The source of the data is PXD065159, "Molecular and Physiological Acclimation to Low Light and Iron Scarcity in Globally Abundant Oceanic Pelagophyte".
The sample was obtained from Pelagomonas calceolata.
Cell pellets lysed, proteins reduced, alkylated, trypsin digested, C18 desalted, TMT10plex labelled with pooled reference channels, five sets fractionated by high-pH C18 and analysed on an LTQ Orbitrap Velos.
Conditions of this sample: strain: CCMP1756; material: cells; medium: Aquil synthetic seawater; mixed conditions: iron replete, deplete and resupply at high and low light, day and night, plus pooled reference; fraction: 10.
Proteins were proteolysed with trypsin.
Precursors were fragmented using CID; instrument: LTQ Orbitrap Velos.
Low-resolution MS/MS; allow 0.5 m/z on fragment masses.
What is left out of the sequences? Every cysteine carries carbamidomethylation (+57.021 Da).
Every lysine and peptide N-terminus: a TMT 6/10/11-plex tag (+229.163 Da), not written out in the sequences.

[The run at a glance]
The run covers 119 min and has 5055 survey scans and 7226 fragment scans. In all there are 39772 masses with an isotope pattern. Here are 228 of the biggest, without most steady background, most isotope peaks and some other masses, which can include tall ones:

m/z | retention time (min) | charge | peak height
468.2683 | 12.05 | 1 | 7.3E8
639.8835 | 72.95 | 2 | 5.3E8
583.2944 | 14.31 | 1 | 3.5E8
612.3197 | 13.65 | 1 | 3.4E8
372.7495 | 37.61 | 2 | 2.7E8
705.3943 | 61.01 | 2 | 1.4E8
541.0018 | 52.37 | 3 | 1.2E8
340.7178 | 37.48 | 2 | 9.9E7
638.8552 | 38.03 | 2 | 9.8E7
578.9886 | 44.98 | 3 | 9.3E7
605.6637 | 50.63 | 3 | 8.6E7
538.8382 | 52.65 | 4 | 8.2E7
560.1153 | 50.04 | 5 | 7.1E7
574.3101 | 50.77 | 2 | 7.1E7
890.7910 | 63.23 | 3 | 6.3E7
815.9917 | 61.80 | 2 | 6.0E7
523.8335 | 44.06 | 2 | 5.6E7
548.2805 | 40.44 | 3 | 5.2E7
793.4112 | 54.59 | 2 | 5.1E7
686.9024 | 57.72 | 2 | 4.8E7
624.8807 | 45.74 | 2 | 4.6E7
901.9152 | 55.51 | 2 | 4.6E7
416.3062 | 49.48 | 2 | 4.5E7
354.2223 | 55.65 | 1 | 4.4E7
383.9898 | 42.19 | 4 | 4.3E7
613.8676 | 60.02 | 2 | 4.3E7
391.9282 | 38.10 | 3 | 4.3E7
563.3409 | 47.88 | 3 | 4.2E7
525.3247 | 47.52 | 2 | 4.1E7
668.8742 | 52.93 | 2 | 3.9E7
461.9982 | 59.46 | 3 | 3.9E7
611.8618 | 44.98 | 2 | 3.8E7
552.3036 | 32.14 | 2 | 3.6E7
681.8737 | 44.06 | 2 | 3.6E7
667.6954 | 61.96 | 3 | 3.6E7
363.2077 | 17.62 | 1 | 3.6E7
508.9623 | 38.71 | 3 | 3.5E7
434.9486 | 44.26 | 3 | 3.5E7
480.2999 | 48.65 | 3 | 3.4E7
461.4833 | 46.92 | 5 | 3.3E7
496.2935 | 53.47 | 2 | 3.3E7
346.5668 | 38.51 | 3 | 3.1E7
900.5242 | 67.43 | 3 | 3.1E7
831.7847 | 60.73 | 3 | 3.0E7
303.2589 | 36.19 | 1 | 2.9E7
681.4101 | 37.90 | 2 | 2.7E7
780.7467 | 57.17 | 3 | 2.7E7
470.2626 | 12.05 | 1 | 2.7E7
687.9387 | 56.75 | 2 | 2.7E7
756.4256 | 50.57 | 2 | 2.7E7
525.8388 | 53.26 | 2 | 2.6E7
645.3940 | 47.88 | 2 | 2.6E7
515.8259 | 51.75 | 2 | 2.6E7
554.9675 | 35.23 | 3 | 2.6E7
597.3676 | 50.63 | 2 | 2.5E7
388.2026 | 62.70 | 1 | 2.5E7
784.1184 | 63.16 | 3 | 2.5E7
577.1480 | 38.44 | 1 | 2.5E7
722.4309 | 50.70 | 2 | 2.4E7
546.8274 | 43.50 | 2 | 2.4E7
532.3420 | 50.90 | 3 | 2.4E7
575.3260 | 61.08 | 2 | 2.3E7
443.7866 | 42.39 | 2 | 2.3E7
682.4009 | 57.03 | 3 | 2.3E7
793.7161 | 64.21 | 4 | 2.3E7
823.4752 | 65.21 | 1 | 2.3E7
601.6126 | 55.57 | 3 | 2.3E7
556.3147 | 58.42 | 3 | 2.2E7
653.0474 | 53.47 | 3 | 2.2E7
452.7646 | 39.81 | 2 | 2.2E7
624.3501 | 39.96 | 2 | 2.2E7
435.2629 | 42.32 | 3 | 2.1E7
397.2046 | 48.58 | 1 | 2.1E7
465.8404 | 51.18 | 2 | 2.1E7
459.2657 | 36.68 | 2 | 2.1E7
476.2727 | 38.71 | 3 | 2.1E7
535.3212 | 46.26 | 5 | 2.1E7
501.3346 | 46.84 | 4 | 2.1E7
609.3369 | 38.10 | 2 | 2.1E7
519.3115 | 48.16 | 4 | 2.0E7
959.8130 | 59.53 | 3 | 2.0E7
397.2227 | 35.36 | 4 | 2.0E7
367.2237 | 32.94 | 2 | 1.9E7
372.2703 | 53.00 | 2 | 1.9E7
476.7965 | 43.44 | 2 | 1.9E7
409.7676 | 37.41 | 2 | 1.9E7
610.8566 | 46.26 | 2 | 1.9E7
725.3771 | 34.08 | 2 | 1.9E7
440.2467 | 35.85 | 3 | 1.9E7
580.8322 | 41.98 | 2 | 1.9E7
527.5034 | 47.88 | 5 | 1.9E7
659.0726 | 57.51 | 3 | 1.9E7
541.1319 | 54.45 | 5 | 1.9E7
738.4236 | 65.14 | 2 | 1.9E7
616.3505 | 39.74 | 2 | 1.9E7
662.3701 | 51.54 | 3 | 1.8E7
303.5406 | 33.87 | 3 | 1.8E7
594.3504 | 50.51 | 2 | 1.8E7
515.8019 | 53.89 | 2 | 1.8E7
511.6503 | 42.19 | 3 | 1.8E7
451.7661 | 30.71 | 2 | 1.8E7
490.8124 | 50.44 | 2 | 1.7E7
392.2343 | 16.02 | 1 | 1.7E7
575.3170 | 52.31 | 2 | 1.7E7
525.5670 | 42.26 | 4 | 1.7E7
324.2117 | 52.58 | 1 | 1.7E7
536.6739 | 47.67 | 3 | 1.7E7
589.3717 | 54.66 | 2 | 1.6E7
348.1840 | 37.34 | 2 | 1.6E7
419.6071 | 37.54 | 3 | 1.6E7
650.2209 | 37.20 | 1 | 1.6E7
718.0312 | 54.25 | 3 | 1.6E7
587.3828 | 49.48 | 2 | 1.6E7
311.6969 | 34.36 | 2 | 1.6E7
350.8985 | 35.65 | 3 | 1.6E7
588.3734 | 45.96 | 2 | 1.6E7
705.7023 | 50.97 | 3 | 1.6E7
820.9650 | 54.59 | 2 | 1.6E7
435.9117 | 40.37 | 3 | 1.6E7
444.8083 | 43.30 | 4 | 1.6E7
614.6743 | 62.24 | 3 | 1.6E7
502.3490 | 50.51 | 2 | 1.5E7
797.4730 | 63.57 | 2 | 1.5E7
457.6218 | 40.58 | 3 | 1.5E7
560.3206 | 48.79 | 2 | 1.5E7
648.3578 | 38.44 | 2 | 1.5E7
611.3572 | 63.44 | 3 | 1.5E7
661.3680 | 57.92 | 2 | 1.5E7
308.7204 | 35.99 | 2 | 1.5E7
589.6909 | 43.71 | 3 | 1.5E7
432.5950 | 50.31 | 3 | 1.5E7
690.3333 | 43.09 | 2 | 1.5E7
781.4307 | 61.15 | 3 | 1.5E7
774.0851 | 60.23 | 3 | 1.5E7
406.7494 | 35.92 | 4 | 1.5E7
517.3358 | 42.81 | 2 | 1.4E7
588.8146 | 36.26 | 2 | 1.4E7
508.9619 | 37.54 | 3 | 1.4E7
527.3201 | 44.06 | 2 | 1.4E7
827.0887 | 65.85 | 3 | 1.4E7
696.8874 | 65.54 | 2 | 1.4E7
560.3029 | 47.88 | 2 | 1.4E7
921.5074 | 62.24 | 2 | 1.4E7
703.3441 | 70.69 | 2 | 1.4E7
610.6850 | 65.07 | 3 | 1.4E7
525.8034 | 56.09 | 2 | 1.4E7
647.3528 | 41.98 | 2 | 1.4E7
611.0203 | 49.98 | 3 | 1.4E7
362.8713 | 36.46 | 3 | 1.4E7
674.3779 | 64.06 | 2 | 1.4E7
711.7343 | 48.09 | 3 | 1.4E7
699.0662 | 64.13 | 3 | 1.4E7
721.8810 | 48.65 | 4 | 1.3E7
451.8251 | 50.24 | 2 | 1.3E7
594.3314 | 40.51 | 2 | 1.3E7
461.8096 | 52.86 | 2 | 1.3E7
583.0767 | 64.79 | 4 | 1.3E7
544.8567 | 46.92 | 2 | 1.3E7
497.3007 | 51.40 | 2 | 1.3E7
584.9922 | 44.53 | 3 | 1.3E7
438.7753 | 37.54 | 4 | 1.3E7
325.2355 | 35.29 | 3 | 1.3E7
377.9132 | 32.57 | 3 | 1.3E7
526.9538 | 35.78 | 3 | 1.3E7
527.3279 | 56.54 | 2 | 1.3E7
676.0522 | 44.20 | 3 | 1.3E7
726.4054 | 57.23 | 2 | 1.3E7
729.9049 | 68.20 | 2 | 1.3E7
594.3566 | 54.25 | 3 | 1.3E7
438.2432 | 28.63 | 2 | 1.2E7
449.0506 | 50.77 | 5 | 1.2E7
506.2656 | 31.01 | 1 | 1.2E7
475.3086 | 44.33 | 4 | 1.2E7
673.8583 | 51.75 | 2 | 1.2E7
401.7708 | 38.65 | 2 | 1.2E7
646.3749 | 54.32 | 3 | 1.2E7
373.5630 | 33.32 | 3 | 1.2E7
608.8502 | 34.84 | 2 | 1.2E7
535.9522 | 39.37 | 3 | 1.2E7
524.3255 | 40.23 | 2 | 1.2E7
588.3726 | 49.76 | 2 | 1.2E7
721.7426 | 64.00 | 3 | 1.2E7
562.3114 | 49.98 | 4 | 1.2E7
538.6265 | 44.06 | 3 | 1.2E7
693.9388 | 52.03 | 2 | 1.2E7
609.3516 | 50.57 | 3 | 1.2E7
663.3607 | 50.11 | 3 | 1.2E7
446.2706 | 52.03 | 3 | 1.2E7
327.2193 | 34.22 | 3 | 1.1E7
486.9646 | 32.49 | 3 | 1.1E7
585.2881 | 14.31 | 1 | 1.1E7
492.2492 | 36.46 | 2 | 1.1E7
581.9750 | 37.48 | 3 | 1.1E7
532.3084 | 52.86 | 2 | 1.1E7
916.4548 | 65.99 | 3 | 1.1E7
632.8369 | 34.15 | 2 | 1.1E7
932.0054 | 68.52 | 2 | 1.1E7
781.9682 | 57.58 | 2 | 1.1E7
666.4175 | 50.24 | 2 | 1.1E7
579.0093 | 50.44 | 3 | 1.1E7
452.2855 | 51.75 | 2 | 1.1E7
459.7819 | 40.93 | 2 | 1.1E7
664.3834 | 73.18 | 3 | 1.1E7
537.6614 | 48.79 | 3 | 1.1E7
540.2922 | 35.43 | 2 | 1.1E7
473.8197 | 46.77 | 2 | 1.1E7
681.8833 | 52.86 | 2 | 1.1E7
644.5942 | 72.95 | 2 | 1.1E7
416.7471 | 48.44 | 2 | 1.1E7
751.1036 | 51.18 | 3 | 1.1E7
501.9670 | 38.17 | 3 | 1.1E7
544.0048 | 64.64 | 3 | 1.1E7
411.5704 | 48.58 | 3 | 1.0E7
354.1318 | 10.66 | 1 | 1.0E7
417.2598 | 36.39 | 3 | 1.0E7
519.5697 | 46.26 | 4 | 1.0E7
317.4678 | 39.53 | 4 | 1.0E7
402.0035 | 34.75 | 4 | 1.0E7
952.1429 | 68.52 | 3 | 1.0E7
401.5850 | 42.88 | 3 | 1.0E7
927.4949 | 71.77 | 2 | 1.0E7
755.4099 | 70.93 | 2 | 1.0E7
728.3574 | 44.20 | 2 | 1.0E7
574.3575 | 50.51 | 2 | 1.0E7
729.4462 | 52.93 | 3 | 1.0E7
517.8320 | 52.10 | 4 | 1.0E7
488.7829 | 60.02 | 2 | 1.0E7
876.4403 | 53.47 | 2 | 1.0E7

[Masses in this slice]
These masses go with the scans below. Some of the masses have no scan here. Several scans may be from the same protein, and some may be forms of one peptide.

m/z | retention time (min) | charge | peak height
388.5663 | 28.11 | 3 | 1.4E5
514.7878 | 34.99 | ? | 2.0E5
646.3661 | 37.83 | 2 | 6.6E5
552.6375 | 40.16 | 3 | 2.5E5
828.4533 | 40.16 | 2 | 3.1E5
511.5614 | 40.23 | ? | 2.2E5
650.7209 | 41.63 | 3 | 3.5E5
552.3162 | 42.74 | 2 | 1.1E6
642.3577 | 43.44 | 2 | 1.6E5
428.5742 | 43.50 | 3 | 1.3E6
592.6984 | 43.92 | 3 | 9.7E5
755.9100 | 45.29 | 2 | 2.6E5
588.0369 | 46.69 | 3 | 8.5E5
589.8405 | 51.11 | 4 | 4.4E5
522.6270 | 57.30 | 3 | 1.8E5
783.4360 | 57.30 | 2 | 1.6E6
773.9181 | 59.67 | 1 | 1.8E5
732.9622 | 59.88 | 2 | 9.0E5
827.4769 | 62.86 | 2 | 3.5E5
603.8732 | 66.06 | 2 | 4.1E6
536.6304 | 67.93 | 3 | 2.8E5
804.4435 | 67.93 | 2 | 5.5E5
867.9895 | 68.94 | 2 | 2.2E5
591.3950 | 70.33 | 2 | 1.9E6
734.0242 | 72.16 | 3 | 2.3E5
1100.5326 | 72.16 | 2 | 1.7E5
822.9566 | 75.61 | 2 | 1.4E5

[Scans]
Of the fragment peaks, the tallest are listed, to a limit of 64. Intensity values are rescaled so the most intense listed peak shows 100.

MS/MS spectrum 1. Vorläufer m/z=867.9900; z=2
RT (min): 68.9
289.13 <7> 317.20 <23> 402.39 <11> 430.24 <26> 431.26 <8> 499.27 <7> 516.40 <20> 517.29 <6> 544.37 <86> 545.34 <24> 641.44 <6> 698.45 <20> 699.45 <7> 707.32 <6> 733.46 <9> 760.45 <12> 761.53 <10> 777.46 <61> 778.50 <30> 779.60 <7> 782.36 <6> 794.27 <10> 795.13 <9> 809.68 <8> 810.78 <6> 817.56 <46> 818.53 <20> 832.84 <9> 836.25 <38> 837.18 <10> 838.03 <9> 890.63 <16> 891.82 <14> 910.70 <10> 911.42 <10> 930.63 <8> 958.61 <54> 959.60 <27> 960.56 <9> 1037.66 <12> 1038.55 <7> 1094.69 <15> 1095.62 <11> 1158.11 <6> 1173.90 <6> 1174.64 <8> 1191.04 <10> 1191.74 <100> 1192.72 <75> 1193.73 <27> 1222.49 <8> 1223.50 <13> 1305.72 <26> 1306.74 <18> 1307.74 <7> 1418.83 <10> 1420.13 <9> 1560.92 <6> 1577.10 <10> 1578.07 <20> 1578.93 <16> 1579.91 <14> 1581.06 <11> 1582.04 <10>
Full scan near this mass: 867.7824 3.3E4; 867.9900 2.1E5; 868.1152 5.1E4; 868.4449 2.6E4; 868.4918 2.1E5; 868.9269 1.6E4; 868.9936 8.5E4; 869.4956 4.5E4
Proposed peptide: SLNPGFIPTSGLFR
Confidence: 0.99
Explained peaks: 289.13 is a1, 317.20 is b1, 402.39 is a2, 430.24 is b2, 431.26 is b2 M+1, 516.40 is a3, 544.37 is b3, 545.34 is b3 M+1, 641.44 is b4, 698.45 is b5, 699.45 is b5 M+1, 760.45 is y7-NH3, 777.46 is y7, 778.50 is y7 M+1, 817.56 is a6, 890.63 is y8, 930.63 is a7, 958.61 is b7, 959.60 is b7 M+1, 1037.66 is y9, 1094.69 is y10, 1095.62 is y10 M+1, 1174.64 is y11-NH3, 1191.74 is y11, 1192.72 is y11 M+1, 1305.72 is y12, 1306.74 is y12 M+1, 1418.83 is y13, 1560.92 is b13

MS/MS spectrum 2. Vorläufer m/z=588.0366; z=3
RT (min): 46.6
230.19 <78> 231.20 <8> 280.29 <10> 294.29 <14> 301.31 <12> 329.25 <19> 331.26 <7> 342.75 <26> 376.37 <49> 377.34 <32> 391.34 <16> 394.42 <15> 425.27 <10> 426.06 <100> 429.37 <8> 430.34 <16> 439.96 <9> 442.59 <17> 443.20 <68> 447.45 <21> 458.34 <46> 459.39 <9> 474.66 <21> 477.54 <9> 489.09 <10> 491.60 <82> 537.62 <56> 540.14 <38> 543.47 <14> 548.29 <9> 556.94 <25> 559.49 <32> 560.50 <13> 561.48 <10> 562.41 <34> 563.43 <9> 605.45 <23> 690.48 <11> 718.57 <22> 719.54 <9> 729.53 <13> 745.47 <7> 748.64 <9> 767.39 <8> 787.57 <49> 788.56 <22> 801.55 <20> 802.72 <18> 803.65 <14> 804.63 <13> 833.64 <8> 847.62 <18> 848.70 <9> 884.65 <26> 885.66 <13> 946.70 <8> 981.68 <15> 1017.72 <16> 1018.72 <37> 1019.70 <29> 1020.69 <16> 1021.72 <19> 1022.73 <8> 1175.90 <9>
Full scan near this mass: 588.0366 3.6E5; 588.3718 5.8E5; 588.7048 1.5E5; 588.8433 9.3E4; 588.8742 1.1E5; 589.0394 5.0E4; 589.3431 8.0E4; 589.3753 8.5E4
Proposed peptide: KPPPPPQWK
Confidence: 0.99
Explained peaks: 294.29 is b1(2+), 342.75 is b2(2+), 376.37 is y1, 391.34 is b3(2+), 394.42 is y4(2+), 439.96 is b4(2+), 443.20 is y5(2+), 491.60 is y6(2+), 540.14 is y7(2+), 559.49 is a1, 562.41 is y2, 563.43 is y2 M+1, 690.48 is y3, 787.57 is y4, 788.56 is y4 M+1, 884.65 is y5, 885.66 is y5 M+1, 981.68 is y6, 1175.90 is y8

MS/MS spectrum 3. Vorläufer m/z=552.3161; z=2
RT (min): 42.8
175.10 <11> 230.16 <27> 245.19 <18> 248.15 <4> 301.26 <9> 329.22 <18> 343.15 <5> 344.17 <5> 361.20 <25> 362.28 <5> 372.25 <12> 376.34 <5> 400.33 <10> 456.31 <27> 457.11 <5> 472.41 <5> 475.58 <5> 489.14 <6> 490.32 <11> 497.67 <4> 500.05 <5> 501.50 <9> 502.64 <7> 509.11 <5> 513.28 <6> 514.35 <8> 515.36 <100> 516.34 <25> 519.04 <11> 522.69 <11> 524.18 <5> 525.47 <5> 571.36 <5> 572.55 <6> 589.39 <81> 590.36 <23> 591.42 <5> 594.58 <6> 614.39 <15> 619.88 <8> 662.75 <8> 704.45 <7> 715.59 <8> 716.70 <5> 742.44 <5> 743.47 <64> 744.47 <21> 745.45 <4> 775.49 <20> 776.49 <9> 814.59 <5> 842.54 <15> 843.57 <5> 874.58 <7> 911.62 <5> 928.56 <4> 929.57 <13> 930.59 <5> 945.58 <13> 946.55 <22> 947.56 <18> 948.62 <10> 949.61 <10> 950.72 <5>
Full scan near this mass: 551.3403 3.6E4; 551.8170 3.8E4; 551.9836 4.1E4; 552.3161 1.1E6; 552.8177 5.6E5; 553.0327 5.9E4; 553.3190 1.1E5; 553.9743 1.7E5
Proposed peptide: VADVEVSR
Confidence: 0.99
Explained peaks: 175.10 is y1, 245.19 is y2-NH3, 301.26 is a1, 329.22 is b1, 361.20 is y3, 362.28 is y3 M+1, 372.25 is a2, 400.33 is b2, 490.32 is y4, 515.36 is b3, 516.34 is b3 M+1, 571.36 is y5-H2O, 589.39 is y5, 590.36 is y5 M+1, 614.39 is b4, 704.45 is y6, 743.47 is b5, 744.47 is b5 M+1, 775.49 is y7, 776.49 is y7 M+1, 814.59 is a6, 842.54 is b6, 843.57 is b6 M+1, 911.62 is b7-H2O, 929.57 is b7, 930.59 is b7 M+1

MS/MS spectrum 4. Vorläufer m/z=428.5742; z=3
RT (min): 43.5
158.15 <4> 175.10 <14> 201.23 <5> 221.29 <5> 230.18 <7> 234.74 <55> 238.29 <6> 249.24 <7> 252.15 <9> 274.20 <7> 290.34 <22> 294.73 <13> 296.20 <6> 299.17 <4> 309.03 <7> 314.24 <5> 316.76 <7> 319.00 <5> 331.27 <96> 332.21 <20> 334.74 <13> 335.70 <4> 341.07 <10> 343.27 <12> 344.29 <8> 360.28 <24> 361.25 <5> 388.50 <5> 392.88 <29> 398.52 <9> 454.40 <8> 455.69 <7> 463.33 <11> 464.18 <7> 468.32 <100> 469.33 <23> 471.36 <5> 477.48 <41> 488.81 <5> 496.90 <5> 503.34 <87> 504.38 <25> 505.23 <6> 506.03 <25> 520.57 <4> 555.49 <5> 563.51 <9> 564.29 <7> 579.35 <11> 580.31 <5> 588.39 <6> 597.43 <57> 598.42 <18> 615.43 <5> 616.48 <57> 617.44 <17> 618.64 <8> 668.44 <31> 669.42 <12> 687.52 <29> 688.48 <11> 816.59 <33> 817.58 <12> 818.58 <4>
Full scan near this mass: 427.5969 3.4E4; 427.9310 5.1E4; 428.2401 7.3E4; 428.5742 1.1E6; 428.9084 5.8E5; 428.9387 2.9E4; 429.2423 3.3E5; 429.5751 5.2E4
Proposed peptide: LCIAEHGVR
Confidence: 0.99
Explained peaks: 158.15 is y1-NH3, 175.10 is y1, 234.74 is y4(2+), 274.20 is y2, 290.34 is y5-H2O(2+), 299.17 is y5(2+), 314.24 is y3-NH3, 331.27 is y3, 334.74 is y6(2+), 343.27 is b1, 468.32 is y4, 469.33 is y4 M+1, 471.36 is y8(2+), 477.48 is b6(2+), 503.34 is b2, 504.38 is b2 M+1, 506.03 is b7(2+), 555.49 is b8(2+), 579.35 is y5-H2O, 588.39 is a3, 597.43 is y5, 616.48 is b3, 617.44 is b3 M+1, 668.44 is y6, 669.42 is y6 M+1, 687.52 is b4, 688.48 is b4 M+1, 816.59 is b5, 817.58 is b5 M+1

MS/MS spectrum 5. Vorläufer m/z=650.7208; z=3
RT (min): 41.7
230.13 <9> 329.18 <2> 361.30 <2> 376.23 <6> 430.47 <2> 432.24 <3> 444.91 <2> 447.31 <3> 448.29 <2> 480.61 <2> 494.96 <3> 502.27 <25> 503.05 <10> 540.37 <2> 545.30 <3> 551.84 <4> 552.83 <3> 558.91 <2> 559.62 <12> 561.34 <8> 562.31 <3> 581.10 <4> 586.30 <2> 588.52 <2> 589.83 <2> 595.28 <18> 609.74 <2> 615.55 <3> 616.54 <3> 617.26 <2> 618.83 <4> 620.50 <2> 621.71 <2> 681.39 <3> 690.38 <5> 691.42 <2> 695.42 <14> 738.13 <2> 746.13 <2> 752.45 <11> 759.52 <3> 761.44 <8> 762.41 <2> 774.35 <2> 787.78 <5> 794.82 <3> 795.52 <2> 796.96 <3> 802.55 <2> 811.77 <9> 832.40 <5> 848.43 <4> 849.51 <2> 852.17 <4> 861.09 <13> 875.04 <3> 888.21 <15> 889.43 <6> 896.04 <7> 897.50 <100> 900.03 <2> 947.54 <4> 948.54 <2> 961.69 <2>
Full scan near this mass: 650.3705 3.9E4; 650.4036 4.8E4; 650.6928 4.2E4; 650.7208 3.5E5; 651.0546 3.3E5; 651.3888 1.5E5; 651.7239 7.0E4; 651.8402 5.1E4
Proposed peptide: VTTKDVSAENAK
Confidence: 0.99
Explained peaks: 329.18 is b1, 376.23 is y1, 447.31 is y2, 502.27 is b5(2+), 551.84 is b6(2+), 561.34 is y3, 562.31 is y3 M+1, 595.28 is b7(2+), 690.38 is y4, 691.42 is y4 M+1, 695.42 is b9(2+), 761.44 is y5, 762.41 is y5 M+1, 811.77 is y11(2+), 848.43 is y6, 849.51 is y6 M+1, 947.54 is y7, 948.54 is y7 M+1

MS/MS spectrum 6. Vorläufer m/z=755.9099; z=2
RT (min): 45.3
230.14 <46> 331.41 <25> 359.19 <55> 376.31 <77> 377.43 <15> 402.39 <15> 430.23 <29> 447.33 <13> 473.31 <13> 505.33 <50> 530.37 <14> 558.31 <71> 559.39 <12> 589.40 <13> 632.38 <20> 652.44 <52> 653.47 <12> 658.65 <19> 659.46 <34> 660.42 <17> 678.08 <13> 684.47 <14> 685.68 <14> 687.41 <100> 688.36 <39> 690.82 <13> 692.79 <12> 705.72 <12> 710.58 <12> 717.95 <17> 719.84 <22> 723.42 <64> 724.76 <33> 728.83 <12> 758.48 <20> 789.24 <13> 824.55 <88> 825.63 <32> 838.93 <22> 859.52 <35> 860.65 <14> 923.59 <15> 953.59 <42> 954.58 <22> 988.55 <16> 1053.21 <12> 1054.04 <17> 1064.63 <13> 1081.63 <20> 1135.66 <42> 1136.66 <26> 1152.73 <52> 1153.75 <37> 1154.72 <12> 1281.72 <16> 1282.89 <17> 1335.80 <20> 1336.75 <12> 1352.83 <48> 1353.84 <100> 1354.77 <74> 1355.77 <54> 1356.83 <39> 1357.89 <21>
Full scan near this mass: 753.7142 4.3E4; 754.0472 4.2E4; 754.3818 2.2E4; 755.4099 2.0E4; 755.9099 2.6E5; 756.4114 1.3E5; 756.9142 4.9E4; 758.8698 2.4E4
Proposed peptide: EAQEATFEK
Confidence: 0.99
Explained peaks: 331.41 is a1, 359.19 is b1, 376.31 is y1, 402.39 is a2, 430.23 is b2, 505.33 is y2, 530.37 is a3, 558.31 is b3, 559.39 is b3 M+1, 652.44 is y3, 653.47 is y3 M+1, 687.41 is b4, 688.36 is b4 M+1, 758.48 is b5, 824.55 is y5, 825.63 is y5 M+1, 859.52 is b6, 860.65 is b6 M+1, 953.59 is y6, 954.58 is y6 M+1, 988.55 is b7-H2O, 1064.63 is y7-NH3, 1081.63 is y7, 1135.66 is b8, 1136.66 is b8 M+1, 1152.73 is y8, 1153.75 is y8 M+1

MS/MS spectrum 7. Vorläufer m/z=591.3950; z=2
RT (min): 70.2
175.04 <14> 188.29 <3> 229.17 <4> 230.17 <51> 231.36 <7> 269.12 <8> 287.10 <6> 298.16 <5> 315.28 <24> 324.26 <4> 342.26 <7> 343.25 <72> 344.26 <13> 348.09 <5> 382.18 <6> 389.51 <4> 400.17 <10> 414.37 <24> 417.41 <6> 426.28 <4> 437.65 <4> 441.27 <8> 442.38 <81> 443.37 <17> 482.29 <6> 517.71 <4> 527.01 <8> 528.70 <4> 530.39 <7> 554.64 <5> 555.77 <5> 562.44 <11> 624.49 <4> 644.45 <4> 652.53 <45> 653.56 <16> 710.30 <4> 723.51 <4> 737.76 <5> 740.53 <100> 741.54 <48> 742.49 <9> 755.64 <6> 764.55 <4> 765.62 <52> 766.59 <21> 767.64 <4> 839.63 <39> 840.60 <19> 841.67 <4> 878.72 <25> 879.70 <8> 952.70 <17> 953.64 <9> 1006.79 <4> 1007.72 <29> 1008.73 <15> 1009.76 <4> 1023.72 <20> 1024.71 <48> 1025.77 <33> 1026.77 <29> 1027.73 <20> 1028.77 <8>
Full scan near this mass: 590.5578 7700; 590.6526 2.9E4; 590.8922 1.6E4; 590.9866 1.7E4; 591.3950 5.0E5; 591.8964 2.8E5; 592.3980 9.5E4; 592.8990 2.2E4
Proposed peptide: LVPLLLER
Confidence: 0.99
Explained peaks: 175.04 is y1, 287.10 is y2-NH3, 315.28 is a1, 343.25 is b1, 414.37 is a2, 417.41 is y3, 442.38 is b2, 443.37 is b2 M+1, 530.39 is y4, 624.49 is a4, 652.53 is b4, 653.56 is b4 M+1, 723.51 is y6-NH3, 740.53 is y6, 741.54 is y6 M+1, 765.62 is b5, 766.59 is b5 M+1, 839.63 is y7, 840.60 is y7 M+1, 878.72 is b6, 879.70 is b6 M+1, 1007.72 is b7, 1008.73 is b7 M+1

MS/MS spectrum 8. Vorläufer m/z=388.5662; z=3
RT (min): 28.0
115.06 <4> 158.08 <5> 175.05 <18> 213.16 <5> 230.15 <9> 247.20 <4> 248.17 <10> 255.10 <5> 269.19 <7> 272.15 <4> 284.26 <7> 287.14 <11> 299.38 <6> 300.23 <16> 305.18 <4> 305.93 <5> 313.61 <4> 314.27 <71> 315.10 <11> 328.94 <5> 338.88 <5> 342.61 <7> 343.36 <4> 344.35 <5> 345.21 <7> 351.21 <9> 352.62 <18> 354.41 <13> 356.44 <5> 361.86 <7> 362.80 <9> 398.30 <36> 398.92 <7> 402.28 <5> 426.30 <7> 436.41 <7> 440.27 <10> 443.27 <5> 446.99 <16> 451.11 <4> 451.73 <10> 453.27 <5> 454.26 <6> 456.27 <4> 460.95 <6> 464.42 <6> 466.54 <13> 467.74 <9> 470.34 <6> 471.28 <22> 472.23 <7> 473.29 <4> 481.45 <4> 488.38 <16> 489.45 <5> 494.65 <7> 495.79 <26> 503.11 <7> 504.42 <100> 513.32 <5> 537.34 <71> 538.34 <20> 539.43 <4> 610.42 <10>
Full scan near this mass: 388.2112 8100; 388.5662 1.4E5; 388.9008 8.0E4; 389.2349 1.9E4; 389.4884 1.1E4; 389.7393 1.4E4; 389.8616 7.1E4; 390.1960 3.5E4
Proposed peptide: GPSRPAPPR
Confidence: 0.99
Explained peaks: 175.05 is y1, 269.19 is y5(2+), 272.15 is y2, 287.14 is b1, 314.27 is b4(2+), 351.21 is y3-H2O, 362.80 is b5(2+), 398.30 is b6(2+), 440.27 is y4, 443.27 is a3, 446.99 is b7(2+), 453.27 is b3-H2O, 471.28 is b3, 472.23 is b3 M+1, 495.79 is b8(2+), 537.34 is y5, 538.34 is y5 M+1

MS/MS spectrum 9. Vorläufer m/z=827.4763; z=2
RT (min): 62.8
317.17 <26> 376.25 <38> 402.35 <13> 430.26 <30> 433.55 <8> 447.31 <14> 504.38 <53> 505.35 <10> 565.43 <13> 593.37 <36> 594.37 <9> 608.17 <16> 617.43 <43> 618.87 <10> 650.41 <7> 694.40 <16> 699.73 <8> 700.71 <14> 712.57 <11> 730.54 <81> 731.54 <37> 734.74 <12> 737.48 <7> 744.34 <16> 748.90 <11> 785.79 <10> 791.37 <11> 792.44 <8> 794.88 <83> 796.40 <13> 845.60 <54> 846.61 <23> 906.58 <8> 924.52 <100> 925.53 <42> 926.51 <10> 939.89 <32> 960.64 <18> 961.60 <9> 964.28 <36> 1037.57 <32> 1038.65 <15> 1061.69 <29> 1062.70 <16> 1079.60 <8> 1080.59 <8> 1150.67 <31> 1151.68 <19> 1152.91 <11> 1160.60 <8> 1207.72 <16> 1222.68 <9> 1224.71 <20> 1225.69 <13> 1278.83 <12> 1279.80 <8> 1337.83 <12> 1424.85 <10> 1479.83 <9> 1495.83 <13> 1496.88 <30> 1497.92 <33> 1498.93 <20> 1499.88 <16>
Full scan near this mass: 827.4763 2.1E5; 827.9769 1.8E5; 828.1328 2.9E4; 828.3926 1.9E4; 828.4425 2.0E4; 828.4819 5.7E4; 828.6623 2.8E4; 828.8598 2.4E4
Proposed peptide: SLYTDDILGAK
Confidence: 0.99
Explained peaks: 317.17 is b1, 376.25 is y1, 402.35 is a2, 430.26 is b2, 447.31 is y2, 504.38 is y3, 505.35 is y3 M+1, 565.43 is a3, 593.37 is b3, 594.37 is b3 M+1, 617.43 is y4, 694.40 is b4, 712.57 is y5-H2O, 730.54 is y5, 731.54 is y5 M+1, 791.37 is b5-H2O, 845.60 is y6, 846.61 is y6 M+1, 906.58 is b6-H2O, 924.52 is b6, 925.53 is b6 M+1, 960.64 is y7, 961.60 is y7 M+1, 1037.57 is b7, 1038.65 is b7 M+1, 1061.69 is y8, 1062.70 is y8 M+1, 1150.67 is b8, 1151.68 is b8 M+1, 1207.72 is b9, 1224.71 is y9, 1225.69 is y9 M+1, 1278.83 is b10, 1279.80 is b10 M+1, 1337.83 is y10

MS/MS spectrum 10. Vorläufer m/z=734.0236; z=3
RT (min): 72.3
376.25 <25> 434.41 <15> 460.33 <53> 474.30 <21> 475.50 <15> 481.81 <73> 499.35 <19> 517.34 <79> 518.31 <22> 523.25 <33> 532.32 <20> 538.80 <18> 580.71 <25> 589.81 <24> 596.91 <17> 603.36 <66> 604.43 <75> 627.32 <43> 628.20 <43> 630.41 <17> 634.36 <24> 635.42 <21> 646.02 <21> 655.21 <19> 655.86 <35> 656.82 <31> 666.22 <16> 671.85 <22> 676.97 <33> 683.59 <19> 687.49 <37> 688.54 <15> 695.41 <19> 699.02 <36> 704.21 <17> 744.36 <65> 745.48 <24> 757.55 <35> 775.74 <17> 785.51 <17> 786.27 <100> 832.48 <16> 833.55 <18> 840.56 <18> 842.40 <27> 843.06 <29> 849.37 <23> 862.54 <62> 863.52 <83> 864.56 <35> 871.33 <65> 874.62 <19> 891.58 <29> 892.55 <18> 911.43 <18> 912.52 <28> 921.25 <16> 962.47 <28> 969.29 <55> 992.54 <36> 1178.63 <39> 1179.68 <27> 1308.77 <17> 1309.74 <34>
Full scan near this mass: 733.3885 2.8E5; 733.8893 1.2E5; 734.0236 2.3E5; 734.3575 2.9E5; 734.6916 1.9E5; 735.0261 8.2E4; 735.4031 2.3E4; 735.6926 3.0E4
Proposed peptide: GCTADDITDMFGGLGTIAR
Confidence: 0.99
Explained peaks: 460.33 is y4, 499.35 is y5-H2O, 517.34 is y5, 518.31 is y5 M+1, 589.81 is b9(2+), 630.41 is y6, 655.21 is b10(2+), 687.49 is y7, 688.54 is y7 M+1, 744.36 is y8, 745.48 is y8 M+1, 757.55 is b12(2+), 786.27 is b13(2+), 833.55 is b14-H2O(2+), 842.40 is b14(2+), 849.37 is b6, 871.33 is b15(2+), 891.58 is y9, 892.55 is y9 M+1, 912.52 is b16-H2O(2+), 962.47 is b7, 1178.63 is b9, 1179.68 is b9 M+1, 1309.74 is b10

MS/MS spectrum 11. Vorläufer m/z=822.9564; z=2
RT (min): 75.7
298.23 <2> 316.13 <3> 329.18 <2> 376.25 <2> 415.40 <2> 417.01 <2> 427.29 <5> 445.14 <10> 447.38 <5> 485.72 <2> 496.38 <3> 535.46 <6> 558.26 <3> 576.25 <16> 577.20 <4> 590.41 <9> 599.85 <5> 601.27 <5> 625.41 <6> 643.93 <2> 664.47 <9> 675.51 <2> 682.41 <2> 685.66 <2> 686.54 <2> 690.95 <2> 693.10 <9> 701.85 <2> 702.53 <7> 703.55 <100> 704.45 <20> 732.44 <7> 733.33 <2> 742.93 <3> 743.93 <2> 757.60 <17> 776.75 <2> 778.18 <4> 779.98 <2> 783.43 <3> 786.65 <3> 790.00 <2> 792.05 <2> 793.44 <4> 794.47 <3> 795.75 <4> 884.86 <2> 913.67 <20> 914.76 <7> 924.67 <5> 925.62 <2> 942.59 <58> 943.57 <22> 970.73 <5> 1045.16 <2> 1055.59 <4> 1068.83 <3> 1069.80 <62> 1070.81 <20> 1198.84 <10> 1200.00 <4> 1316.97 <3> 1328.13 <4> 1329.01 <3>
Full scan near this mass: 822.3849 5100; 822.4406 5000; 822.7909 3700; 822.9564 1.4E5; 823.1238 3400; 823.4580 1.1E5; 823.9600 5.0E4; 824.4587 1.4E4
Proposed peptide: VGGFLPLGVEEGEL
Confidence: 0.99
Explained peaks: 415.40 is a3, 447.38 is y4, 558.26 is y5-H2O, 576.25 is y5, 577.20 is y5 M+1, 590.41 is b4, 685.66 is b5-H2O, 686.54 is b5-NH3, 703.55 is b5, 704.45 is b5 M+1, 732.44 is y7, 733.33 is y7 M+1, 913.67 is b7, 914.76 is b7 M+1, 924.67 is y9-H2O, 925.62 is y9-H2O M+1, 942.59 is y9, 943.57 is y9 M+1, 970.73 is b8, 1055.59 is y10, 1069.80 is b9, 1070.81 is b9 M+1, 1198.84 is b10, 1200.00 is b10 M+1

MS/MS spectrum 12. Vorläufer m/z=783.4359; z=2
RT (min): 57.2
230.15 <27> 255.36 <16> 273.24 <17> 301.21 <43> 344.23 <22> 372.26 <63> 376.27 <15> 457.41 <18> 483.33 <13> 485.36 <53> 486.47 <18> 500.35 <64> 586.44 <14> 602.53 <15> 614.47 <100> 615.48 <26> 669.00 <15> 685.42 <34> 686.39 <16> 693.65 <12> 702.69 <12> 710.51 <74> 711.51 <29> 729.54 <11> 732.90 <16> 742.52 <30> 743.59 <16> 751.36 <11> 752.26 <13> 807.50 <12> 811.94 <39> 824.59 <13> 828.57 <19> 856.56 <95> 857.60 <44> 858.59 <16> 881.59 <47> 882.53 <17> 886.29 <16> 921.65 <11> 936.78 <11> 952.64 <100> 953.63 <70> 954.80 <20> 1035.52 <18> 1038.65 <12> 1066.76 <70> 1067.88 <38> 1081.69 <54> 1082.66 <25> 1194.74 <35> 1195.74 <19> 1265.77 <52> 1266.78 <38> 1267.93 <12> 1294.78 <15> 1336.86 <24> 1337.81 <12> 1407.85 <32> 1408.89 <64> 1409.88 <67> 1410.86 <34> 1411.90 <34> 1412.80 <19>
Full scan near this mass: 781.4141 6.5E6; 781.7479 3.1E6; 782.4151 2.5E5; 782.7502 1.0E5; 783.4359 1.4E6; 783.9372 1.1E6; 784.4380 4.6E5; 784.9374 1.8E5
Proposed peptide: AALEAGNPLPMPR
Confidence: 0.99
Explained peaks: 273.24 is a1, 301.21 is b1, 344.23 is a2, 372.26 is b2, 457.41 is a3, 483.33 is y4-NH3, 485.36 is b3, 486.47 is b3 M+1, 500.35 is y4, 586.44 is a4, 614.47 is b4, 615.48 is b4 M+1, 685.42 is b5, 686.39 is b5 M+1, 710.51 is y6, 711.51 is y6 M+1, 742.52 is b6, 743.59 is b6 M+1, 807.50 is y7-NH3, 824.59 is y7, 828.57 is a7, 856.56 is b7, 857.60 is b7 M+1, 881.59 is y8, 882.53 is y8 M+1, 952.64 is y9, 1066.76 is b9, 1067.88 is b9 M+1, 1081.69 is y10, 1082.66 is y10 M+1, 1194.74 is y11, 1195.74 is y11 M+1, 1265.77 is y12, 1266.78 is y12 M+1, 1294.78 is b11

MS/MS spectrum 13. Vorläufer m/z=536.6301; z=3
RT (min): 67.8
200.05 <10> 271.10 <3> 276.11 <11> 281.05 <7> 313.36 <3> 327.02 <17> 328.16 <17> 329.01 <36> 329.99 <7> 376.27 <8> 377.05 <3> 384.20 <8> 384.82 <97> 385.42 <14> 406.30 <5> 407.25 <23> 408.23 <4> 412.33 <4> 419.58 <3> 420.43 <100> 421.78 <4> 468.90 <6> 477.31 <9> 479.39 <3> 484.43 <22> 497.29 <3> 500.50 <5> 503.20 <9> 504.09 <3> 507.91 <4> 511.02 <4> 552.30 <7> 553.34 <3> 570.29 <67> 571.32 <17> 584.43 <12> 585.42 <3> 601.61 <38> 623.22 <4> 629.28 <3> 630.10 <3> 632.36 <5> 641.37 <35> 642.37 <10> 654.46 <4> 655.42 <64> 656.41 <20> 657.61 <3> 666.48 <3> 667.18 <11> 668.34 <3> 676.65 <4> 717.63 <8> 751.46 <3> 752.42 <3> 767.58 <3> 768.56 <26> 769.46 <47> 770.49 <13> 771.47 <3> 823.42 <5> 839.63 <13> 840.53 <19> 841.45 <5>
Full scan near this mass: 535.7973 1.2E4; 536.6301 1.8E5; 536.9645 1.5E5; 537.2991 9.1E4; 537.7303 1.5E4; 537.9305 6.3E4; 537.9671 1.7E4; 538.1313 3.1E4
Proposed peptide: GSPLALAQAYMTR
Confidence: 0.99
Explained peaks: 276.11 is y2, 384.82 is b6(2+), 385.42 is y6(2+), 407.25 is y3, 408.23 is y3 M+1, 420.43 is b7(2+), 477.31 is y8(2+), 484.43 is b8(2+), 552.30 is y4-H2O, 570.29 is y4, 571.32 is y4 M+1, 584.43 is b4, 585.42 is b4 M+1, 601.61 is b10(2+), 641.37 is y5, 642.37 is y5 M+1, 655.42 is b5, 656.41 is b5 M+1, 667.18 is b11(2+), 717.63 is b12(2+), 752.42 is y6-NH3, 768.56 is b6, 769.46 is y6, 770.49 is y6 M+1, 839.63 is b7, 840.53 is y7, 841.45 is y7 M+1

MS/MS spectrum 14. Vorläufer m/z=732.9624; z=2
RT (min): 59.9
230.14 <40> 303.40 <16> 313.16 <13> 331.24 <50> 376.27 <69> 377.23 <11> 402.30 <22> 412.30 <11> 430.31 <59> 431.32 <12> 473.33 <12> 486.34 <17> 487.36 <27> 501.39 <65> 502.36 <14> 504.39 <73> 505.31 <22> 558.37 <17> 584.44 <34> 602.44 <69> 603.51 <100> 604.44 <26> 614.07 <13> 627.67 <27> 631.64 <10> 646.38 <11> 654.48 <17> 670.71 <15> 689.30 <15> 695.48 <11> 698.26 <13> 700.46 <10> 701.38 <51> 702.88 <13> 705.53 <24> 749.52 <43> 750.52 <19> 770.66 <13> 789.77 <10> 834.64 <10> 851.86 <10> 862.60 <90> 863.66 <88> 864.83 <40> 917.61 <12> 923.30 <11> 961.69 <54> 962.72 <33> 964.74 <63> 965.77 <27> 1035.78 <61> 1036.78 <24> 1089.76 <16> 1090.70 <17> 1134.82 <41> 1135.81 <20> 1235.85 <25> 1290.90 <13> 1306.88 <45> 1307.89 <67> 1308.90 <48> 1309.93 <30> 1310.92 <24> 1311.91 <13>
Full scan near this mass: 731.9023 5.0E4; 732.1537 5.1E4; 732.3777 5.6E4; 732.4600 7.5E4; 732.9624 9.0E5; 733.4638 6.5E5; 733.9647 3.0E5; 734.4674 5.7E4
Proposed peptide: TVATFIVQK
Confidence: 0.99
Explained peaks: 303.40 is a1, 331.24 is b1, 376.27 is y1, 377.23 is y1 M+1, 402.30 is a2, 412.30 is b2-H2O, 430.31 is b2, 431.32 is b2 M+1, 473.33 is a3, 486.34 is y2-H2O, 487.36 is y2-NH3, 501.39 is b3, 502.36 is b3 M+1, 504.39 is y2, 505.31 is y2 M+1, 584.44 is b4-H2O, 602.44 is b4, 603.51 is y3, 604.44 is y3 M+1, 749.52 is b5, 750.52 is b5 M+1, 834.64 is a6, 862.60 is b6, 863.66 is y5, 864.83 is y5 M+1, 961.69 is b7, 962.72 is b7 M+1, 964.74 is y6, 965.77 is y6 M+1, 1035.78 is y7, 1036.78 is y7 M+1, 1089.76 is b8, 1134.82 is y8, 1135.81 is y8 M+1

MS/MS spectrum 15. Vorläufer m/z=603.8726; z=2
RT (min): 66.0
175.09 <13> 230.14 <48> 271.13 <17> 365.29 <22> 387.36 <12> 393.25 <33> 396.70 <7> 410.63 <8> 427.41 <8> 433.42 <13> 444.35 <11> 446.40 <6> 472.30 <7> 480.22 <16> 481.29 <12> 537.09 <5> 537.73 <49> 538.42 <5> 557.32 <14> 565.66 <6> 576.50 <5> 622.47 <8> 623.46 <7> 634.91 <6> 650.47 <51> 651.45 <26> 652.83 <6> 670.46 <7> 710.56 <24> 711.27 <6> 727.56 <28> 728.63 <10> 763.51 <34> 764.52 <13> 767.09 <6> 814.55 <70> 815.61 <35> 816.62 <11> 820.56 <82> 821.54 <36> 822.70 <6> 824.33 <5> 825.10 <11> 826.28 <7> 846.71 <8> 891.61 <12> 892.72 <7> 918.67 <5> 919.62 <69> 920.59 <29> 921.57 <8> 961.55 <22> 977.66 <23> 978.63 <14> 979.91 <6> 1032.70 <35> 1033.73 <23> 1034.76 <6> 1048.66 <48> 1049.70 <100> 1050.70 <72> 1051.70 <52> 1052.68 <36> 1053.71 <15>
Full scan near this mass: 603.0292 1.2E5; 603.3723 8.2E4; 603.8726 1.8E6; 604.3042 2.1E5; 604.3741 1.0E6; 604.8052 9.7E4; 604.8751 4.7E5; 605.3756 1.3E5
Proposed peptide: YSGLLGVLR
Confidence: 0.99
Explained peaks: 175.09 is y1, 365.29 is a1, 387.36 is y3, 393.25 is b1, 427.41 is y4-NH3, 444.35 is y4, 480.22 is b2, 557.32 is y5, 622.47 is a4, 650.47 is b4, 651.45 is b4 M+1, 670.46 is y6, 710.56 is y7-NH3, 727.56 is y7, 728.63 is y7 M+1, 763.51 is b5, 764.52 is b5 M+1, 814.55 is y8, 815.61 is y8 M+1, 820.56 is b6, 821.54 is b6 M+1, 891.61 is a7, 919.62 is b7, 920.59 is b7 M+1, 1032.70 is b8, 1033.73 is b8 M+1

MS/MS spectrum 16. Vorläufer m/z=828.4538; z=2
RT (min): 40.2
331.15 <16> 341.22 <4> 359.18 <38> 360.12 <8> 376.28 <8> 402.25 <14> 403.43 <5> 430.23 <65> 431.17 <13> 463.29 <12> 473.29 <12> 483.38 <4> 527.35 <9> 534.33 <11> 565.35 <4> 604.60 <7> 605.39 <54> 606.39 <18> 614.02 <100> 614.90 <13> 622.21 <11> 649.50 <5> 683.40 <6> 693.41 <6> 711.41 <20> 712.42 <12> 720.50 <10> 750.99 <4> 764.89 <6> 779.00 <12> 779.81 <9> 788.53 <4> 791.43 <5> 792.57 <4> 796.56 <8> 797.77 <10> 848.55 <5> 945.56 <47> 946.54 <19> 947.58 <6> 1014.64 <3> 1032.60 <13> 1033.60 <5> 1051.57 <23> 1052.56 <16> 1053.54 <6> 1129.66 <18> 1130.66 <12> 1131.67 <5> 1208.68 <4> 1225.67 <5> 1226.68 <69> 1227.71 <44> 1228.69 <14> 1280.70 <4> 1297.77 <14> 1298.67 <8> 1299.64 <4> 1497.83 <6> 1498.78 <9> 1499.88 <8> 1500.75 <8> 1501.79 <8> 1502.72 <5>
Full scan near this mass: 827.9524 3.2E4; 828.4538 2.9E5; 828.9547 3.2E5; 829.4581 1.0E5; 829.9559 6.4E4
Proposed peptide: EAPPSPGADAASK
Confidence: 0.99
Explained peaks: 331.15 is a1, 359.18 is b1, 360.12 is b1 M+1, 376.28 is y1, 402.25 is a2, 430.23 is b2, 431.17 is b2 M+1, 463.29 is y2, 473.29 is y8(2+), 527.35 is b3, 534.33 is y3, 565.35 is y10(2+), 605.39 is y4, 614.02 is y11(2+), 649.50 is y12(2+), 683.40 is a5, 693.41 is b5-H2O, 711.41 is b5, 712.42 is b5 M+1, 720.50 is y5, 791.43 is y6, 848.55 is y7, 945.56 is y8, 946.54 is y8 M+1, 1014.64 is y9-H2O, 1032.60 is y9, 1051.57 is b9, 1052.56 is b9 M+1, 1129.66 is y10, 1130.66 is y10 M+1, 1208.68 is y11-H2O, 1226.68 is y11, 1227.71 is y11 M+1, 1297.77 is y12, 1298.67 is y12 M+1

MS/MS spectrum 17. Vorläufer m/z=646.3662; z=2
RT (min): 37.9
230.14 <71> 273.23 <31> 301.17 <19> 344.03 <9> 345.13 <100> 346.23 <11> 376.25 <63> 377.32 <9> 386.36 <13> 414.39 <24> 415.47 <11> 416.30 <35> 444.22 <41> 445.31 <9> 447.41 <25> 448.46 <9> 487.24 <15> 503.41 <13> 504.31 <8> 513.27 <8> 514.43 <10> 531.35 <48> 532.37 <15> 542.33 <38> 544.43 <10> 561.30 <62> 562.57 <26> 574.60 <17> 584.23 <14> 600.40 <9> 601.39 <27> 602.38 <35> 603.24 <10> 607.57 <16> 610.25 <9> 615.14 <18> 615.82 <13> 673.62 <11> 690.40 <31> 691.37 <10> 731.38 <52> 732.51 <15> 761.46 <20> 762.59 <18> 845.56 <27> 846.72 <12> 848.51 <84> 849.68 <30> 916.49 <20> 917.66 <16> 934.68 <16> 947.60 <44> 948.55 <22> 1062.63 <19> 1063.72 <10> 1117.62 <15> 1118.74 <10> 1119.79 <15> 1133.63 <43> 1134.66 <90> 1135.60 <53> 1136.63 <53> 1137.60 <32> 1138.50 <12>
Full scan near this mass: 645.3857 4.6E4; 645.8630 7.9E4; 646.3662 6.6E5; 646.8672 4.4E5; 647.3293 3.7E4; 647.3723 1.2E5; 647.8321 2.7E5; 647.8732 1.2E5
Against scan 5, the neutral mass is about 658.42 Da lighter. The peaks in common include that scan's y1, y2, y3, y4, y5, y6 and y7.
Proposed peptide: DVSAENAK
Confidence: 0.99
Explained peaks: 345.13 is b1, 376.25 is y1, 377.32 is y1 M+1, 416.30 is a2, 444.22 is b2, 445.31 is b2 M+1, 447.41 is y2, 448.46 is y2 M+1, 503.41 is a3, 513.27 is b3-H2O, 531.35 is b3, 532.37 is b3 M+1, 561.30 is y3, 602.38 is b4, 603.24 is b4 M+1, 690.40 is y4, 691.37 is y4 M+1, 731.38 is b5, 732.51 is b5 M+1, 761.46 is y5, 845.56 is b6, 846.72 is b6 M+1, 848.51 is y6, 849.68 is y6 M+1, 916.49 is b7, 947.60 is y7, 948.55 is y7 M+1

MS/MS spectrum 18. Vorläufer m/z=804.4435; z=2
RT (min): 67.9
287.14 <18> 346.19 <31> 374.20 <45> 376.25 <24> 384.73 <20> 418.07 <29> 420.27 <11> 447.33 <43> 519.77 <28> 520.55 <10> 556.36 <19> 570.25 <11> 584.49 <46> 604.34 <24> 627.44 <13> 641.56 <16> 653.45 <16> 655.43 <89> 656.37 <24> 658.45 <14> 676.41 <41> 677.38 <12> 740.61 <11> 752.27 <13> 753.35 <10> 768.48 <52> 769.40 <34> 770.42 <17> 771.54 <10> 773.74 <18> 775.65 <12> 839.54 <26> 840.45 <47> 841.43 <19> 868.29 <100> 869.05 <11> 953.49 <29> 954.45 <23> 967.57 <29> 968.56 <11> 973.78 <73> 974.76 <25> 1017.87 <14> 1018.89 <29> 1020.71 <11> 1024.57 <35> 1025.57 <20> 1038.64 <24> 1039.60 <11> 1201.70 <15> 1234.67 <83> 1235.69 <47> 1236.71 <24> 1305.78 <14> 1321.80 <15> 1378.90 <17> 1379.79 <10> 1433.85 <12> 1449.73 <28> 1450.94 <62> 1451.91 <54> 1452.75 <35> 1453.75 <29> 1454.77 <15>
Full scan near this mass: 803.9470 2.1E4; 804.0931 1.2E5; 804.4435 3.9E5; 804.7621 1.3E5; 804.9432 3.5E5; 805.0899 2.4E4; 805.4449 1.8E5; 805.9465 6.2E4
The same neutral mass as scan 13, at another charge and at about the same time. The peaks in common include that scan's b4, b5, b6, b7, y4, y6 and y7.
Proposed peptide: GSPLALAQAYMTR
Confidence: 0.99
Explained peaks: 287.14 is b1, 346.19 is a2, 374.20 is b2, 556.36 is a4, 570.25 is y4, 584.49 is b4, 627.44 is a5, 655.43 is b5, 656.37 is b5 M+1, 768.48 is b6, 769.40 is y6, 770.42 is y6 M+1, 839.54 is b7, 840.45 is y7, 841.43 is y7 M+1, 953.49 is y8, 967.57 is b8, 968.56 is b8 M+1, 1020.71 is b9-H2O, 1024.57 is y9, 1025.57 is y9 M+1, 1038.64 is b9, 1039.60 is b9 M+1, 1201.70 is b10, 1234.67 is y11, 1235.69 is y11 M+1, 1321.80 is y12, 1433.85 is b12

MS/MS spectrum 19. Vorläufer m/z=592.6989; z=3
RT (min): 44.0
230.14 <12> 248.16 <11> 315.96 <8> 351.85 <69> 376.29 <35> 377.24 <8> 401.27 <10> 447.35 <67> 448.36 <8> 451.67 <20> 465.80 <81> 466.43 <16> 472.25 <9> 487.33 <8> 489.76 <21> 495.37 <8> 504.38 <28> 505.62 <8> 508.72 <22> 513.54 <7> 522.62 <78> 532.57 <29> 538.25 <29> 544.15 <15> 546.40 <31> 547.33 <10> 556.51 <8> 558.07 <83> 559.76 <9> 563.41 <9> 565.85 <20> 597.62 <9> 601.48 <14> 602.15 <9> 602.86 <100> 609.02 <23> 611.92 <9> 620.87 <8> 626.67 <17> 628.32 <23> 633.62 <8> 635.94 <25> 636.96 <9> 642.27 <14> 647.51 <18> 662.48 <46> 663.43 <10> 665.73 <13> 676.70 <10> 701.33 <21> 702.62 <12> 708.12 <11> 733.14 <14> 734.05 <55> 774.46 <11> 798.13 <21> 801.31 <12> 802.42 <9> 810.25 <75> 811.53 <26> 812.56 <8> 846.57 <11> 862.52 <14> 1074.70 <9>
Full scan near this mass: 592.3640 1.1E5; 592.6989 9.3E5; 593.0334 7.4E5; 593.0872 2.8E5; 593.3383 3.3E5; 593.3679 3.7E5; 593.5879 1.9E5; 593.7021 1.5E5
Proposed peptide: KDVELASAQK
Confidence: 0.99
Explained peaks: 351.85 is b2(2+), 376.29 is y1, 377.24 is y1 M+1, 401.27 is b3(2+), 465.80 is b4(2+), 487.33 is y2-NH3, 504.38 is y2, 513.54 is b5-H2O(2+), 522.62 is b5(2+), 538.25 is y8(2+), 558.07 is b6(2+), 601.48 is b7(2+), 662.48 is y4, 663.43 is y4 M+1, 701.33 is b9(2+), 702.62 is b2, 846.57 is y6, 1074.70 is y8

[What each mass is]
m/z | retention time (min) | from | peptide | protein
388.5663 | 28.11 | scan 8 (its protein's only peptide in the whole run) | GPSRPAPPR | PHD-type domain-containing protein (A0A8J2SCR2) (rests on one peptide)
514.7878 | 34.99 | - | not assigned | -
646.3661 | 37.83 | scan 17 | DVSAENAK | Growth arrest-specific protein 8 domain-containing protein (A0A8J2SEB4)
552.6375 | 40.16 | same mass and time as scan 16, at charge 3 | EAPPSPGADAASK | Uncharacterized protein (A0A8J2SL82)
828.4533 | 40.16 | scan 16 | EAPPSPGADAASK | Uncharacterized protein (A0A8J2SL82)
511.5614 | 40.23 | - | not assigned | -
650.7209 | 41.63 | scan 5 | VTTKDVSAENAK | Growth arrest-specific protein 8 domain-containing protein (A0A8J2SEB4)
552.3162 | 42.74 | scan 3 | VADVEVSR | Uncharacterized protein (A0A8J2SEU0)
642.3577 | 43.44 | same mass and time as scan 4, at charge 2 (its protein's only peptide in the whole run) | LCIAEHGVR | asparagine synthase (glutamine-hydrolyzing) (A0A8J2SXA9) (rests on one peptide)
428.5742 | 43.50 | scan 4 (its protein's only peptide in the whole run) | LCIAEHGVR | asparagine synthase (glutamine-hydrolyzing) (A0A8J2SXA9) (rests on one peptide)
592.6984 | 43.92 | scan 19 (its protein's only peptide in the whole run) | KDVELASAQK | Mitochondrial import receptor subunit TOM70 (A0A8J2SF76) (rests on one peptide)
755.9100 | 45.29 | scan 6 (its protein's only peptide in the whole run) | EAQEATFEK | Uncharacterized protein (A0A8J2STI9) (rests on one peptide)
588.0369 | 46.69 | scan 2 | KPPPPPQWK | Uncharacterized protein (A0A8J2SL82)
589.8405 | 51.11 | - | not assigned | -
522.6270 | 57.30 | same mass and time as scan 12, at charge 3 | AALEAGNPLPMPR | Uncharacterized protein (A0A8J2SL82)
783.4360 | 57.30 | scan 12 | AALEAGNPLPMPR | Uncharacterized protein (A0A8J2SL82)
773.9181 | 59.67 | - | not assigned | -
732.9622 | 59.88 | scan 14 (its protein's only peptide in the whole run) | TVATFIVQK | Cell differentiation protein rcd1 (A0A6S8TID9) (rests on one peptide)
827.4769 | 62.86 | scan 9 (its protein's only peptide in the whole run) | SLYTDDILGAK | Uncharacterized protein (A0A8J2SQX5) (rests on one peptide)
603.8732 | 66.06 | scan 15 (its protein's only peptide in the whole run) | YSGLLGVLR | Uncharacterized protein (A0A7S4E5T9) (rests on one peptide)
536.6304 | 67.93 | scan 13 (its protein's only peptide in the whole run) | GSPLALAQAYMTR | hydroxymethylbilane synthase (A0A8J2WSW8) (rests on one peptide)
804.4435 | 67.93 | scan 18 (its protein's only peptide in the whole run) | GSPLALAQAYMTR | hydroxymethylbilane synthase (A0A8J2WSW8) (rests on one peptide)
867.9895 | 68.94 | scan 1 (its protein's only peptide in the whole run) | SLNPGFIPTSGLFR | Protochlorophyllide reductase (A0A8J2X5H7) (rests on one peptide)
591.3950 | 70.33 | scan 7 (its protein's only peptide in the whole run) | LVPLLLER | Uncharacterized protein (A0A8J2SHL8) (rests on one peptide)
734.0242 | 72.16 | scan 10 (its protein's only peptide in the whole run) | GCTADDITDMFGGLGTIAR | RRM domain-containing protein (A0A8J2SC22) (rests on one peptide)
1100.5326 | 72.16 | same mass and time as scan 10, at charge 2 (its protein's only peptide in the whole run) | GCTADDITDMFGGLGTIAR | RRM domain-containing protein (A0A8J2SC22) (rests on one peptide)
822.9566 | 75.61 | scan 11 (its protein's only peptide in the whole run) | VGGFLPLGVEEGEL | Fe2OG dioxygenase domain-containing protein (A0A7S3ZPS5) (rests on one peptide)

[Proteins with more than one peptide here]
- Scans 2, 12 and 16: 3 peptides of Uncharacterized protein (PECAL_2P29190, A0A8J2SL82). These scans cover residues 38-50, 143-151 and 210-222 of its 278 residues.
- Scans 5 and 17: 2 peptides of Growth arrest-specific protein 8 domain-containing protein (PECAL_2P20020, A0A8J2SEB4). These scans cover residues 265-276 of its 472 residues.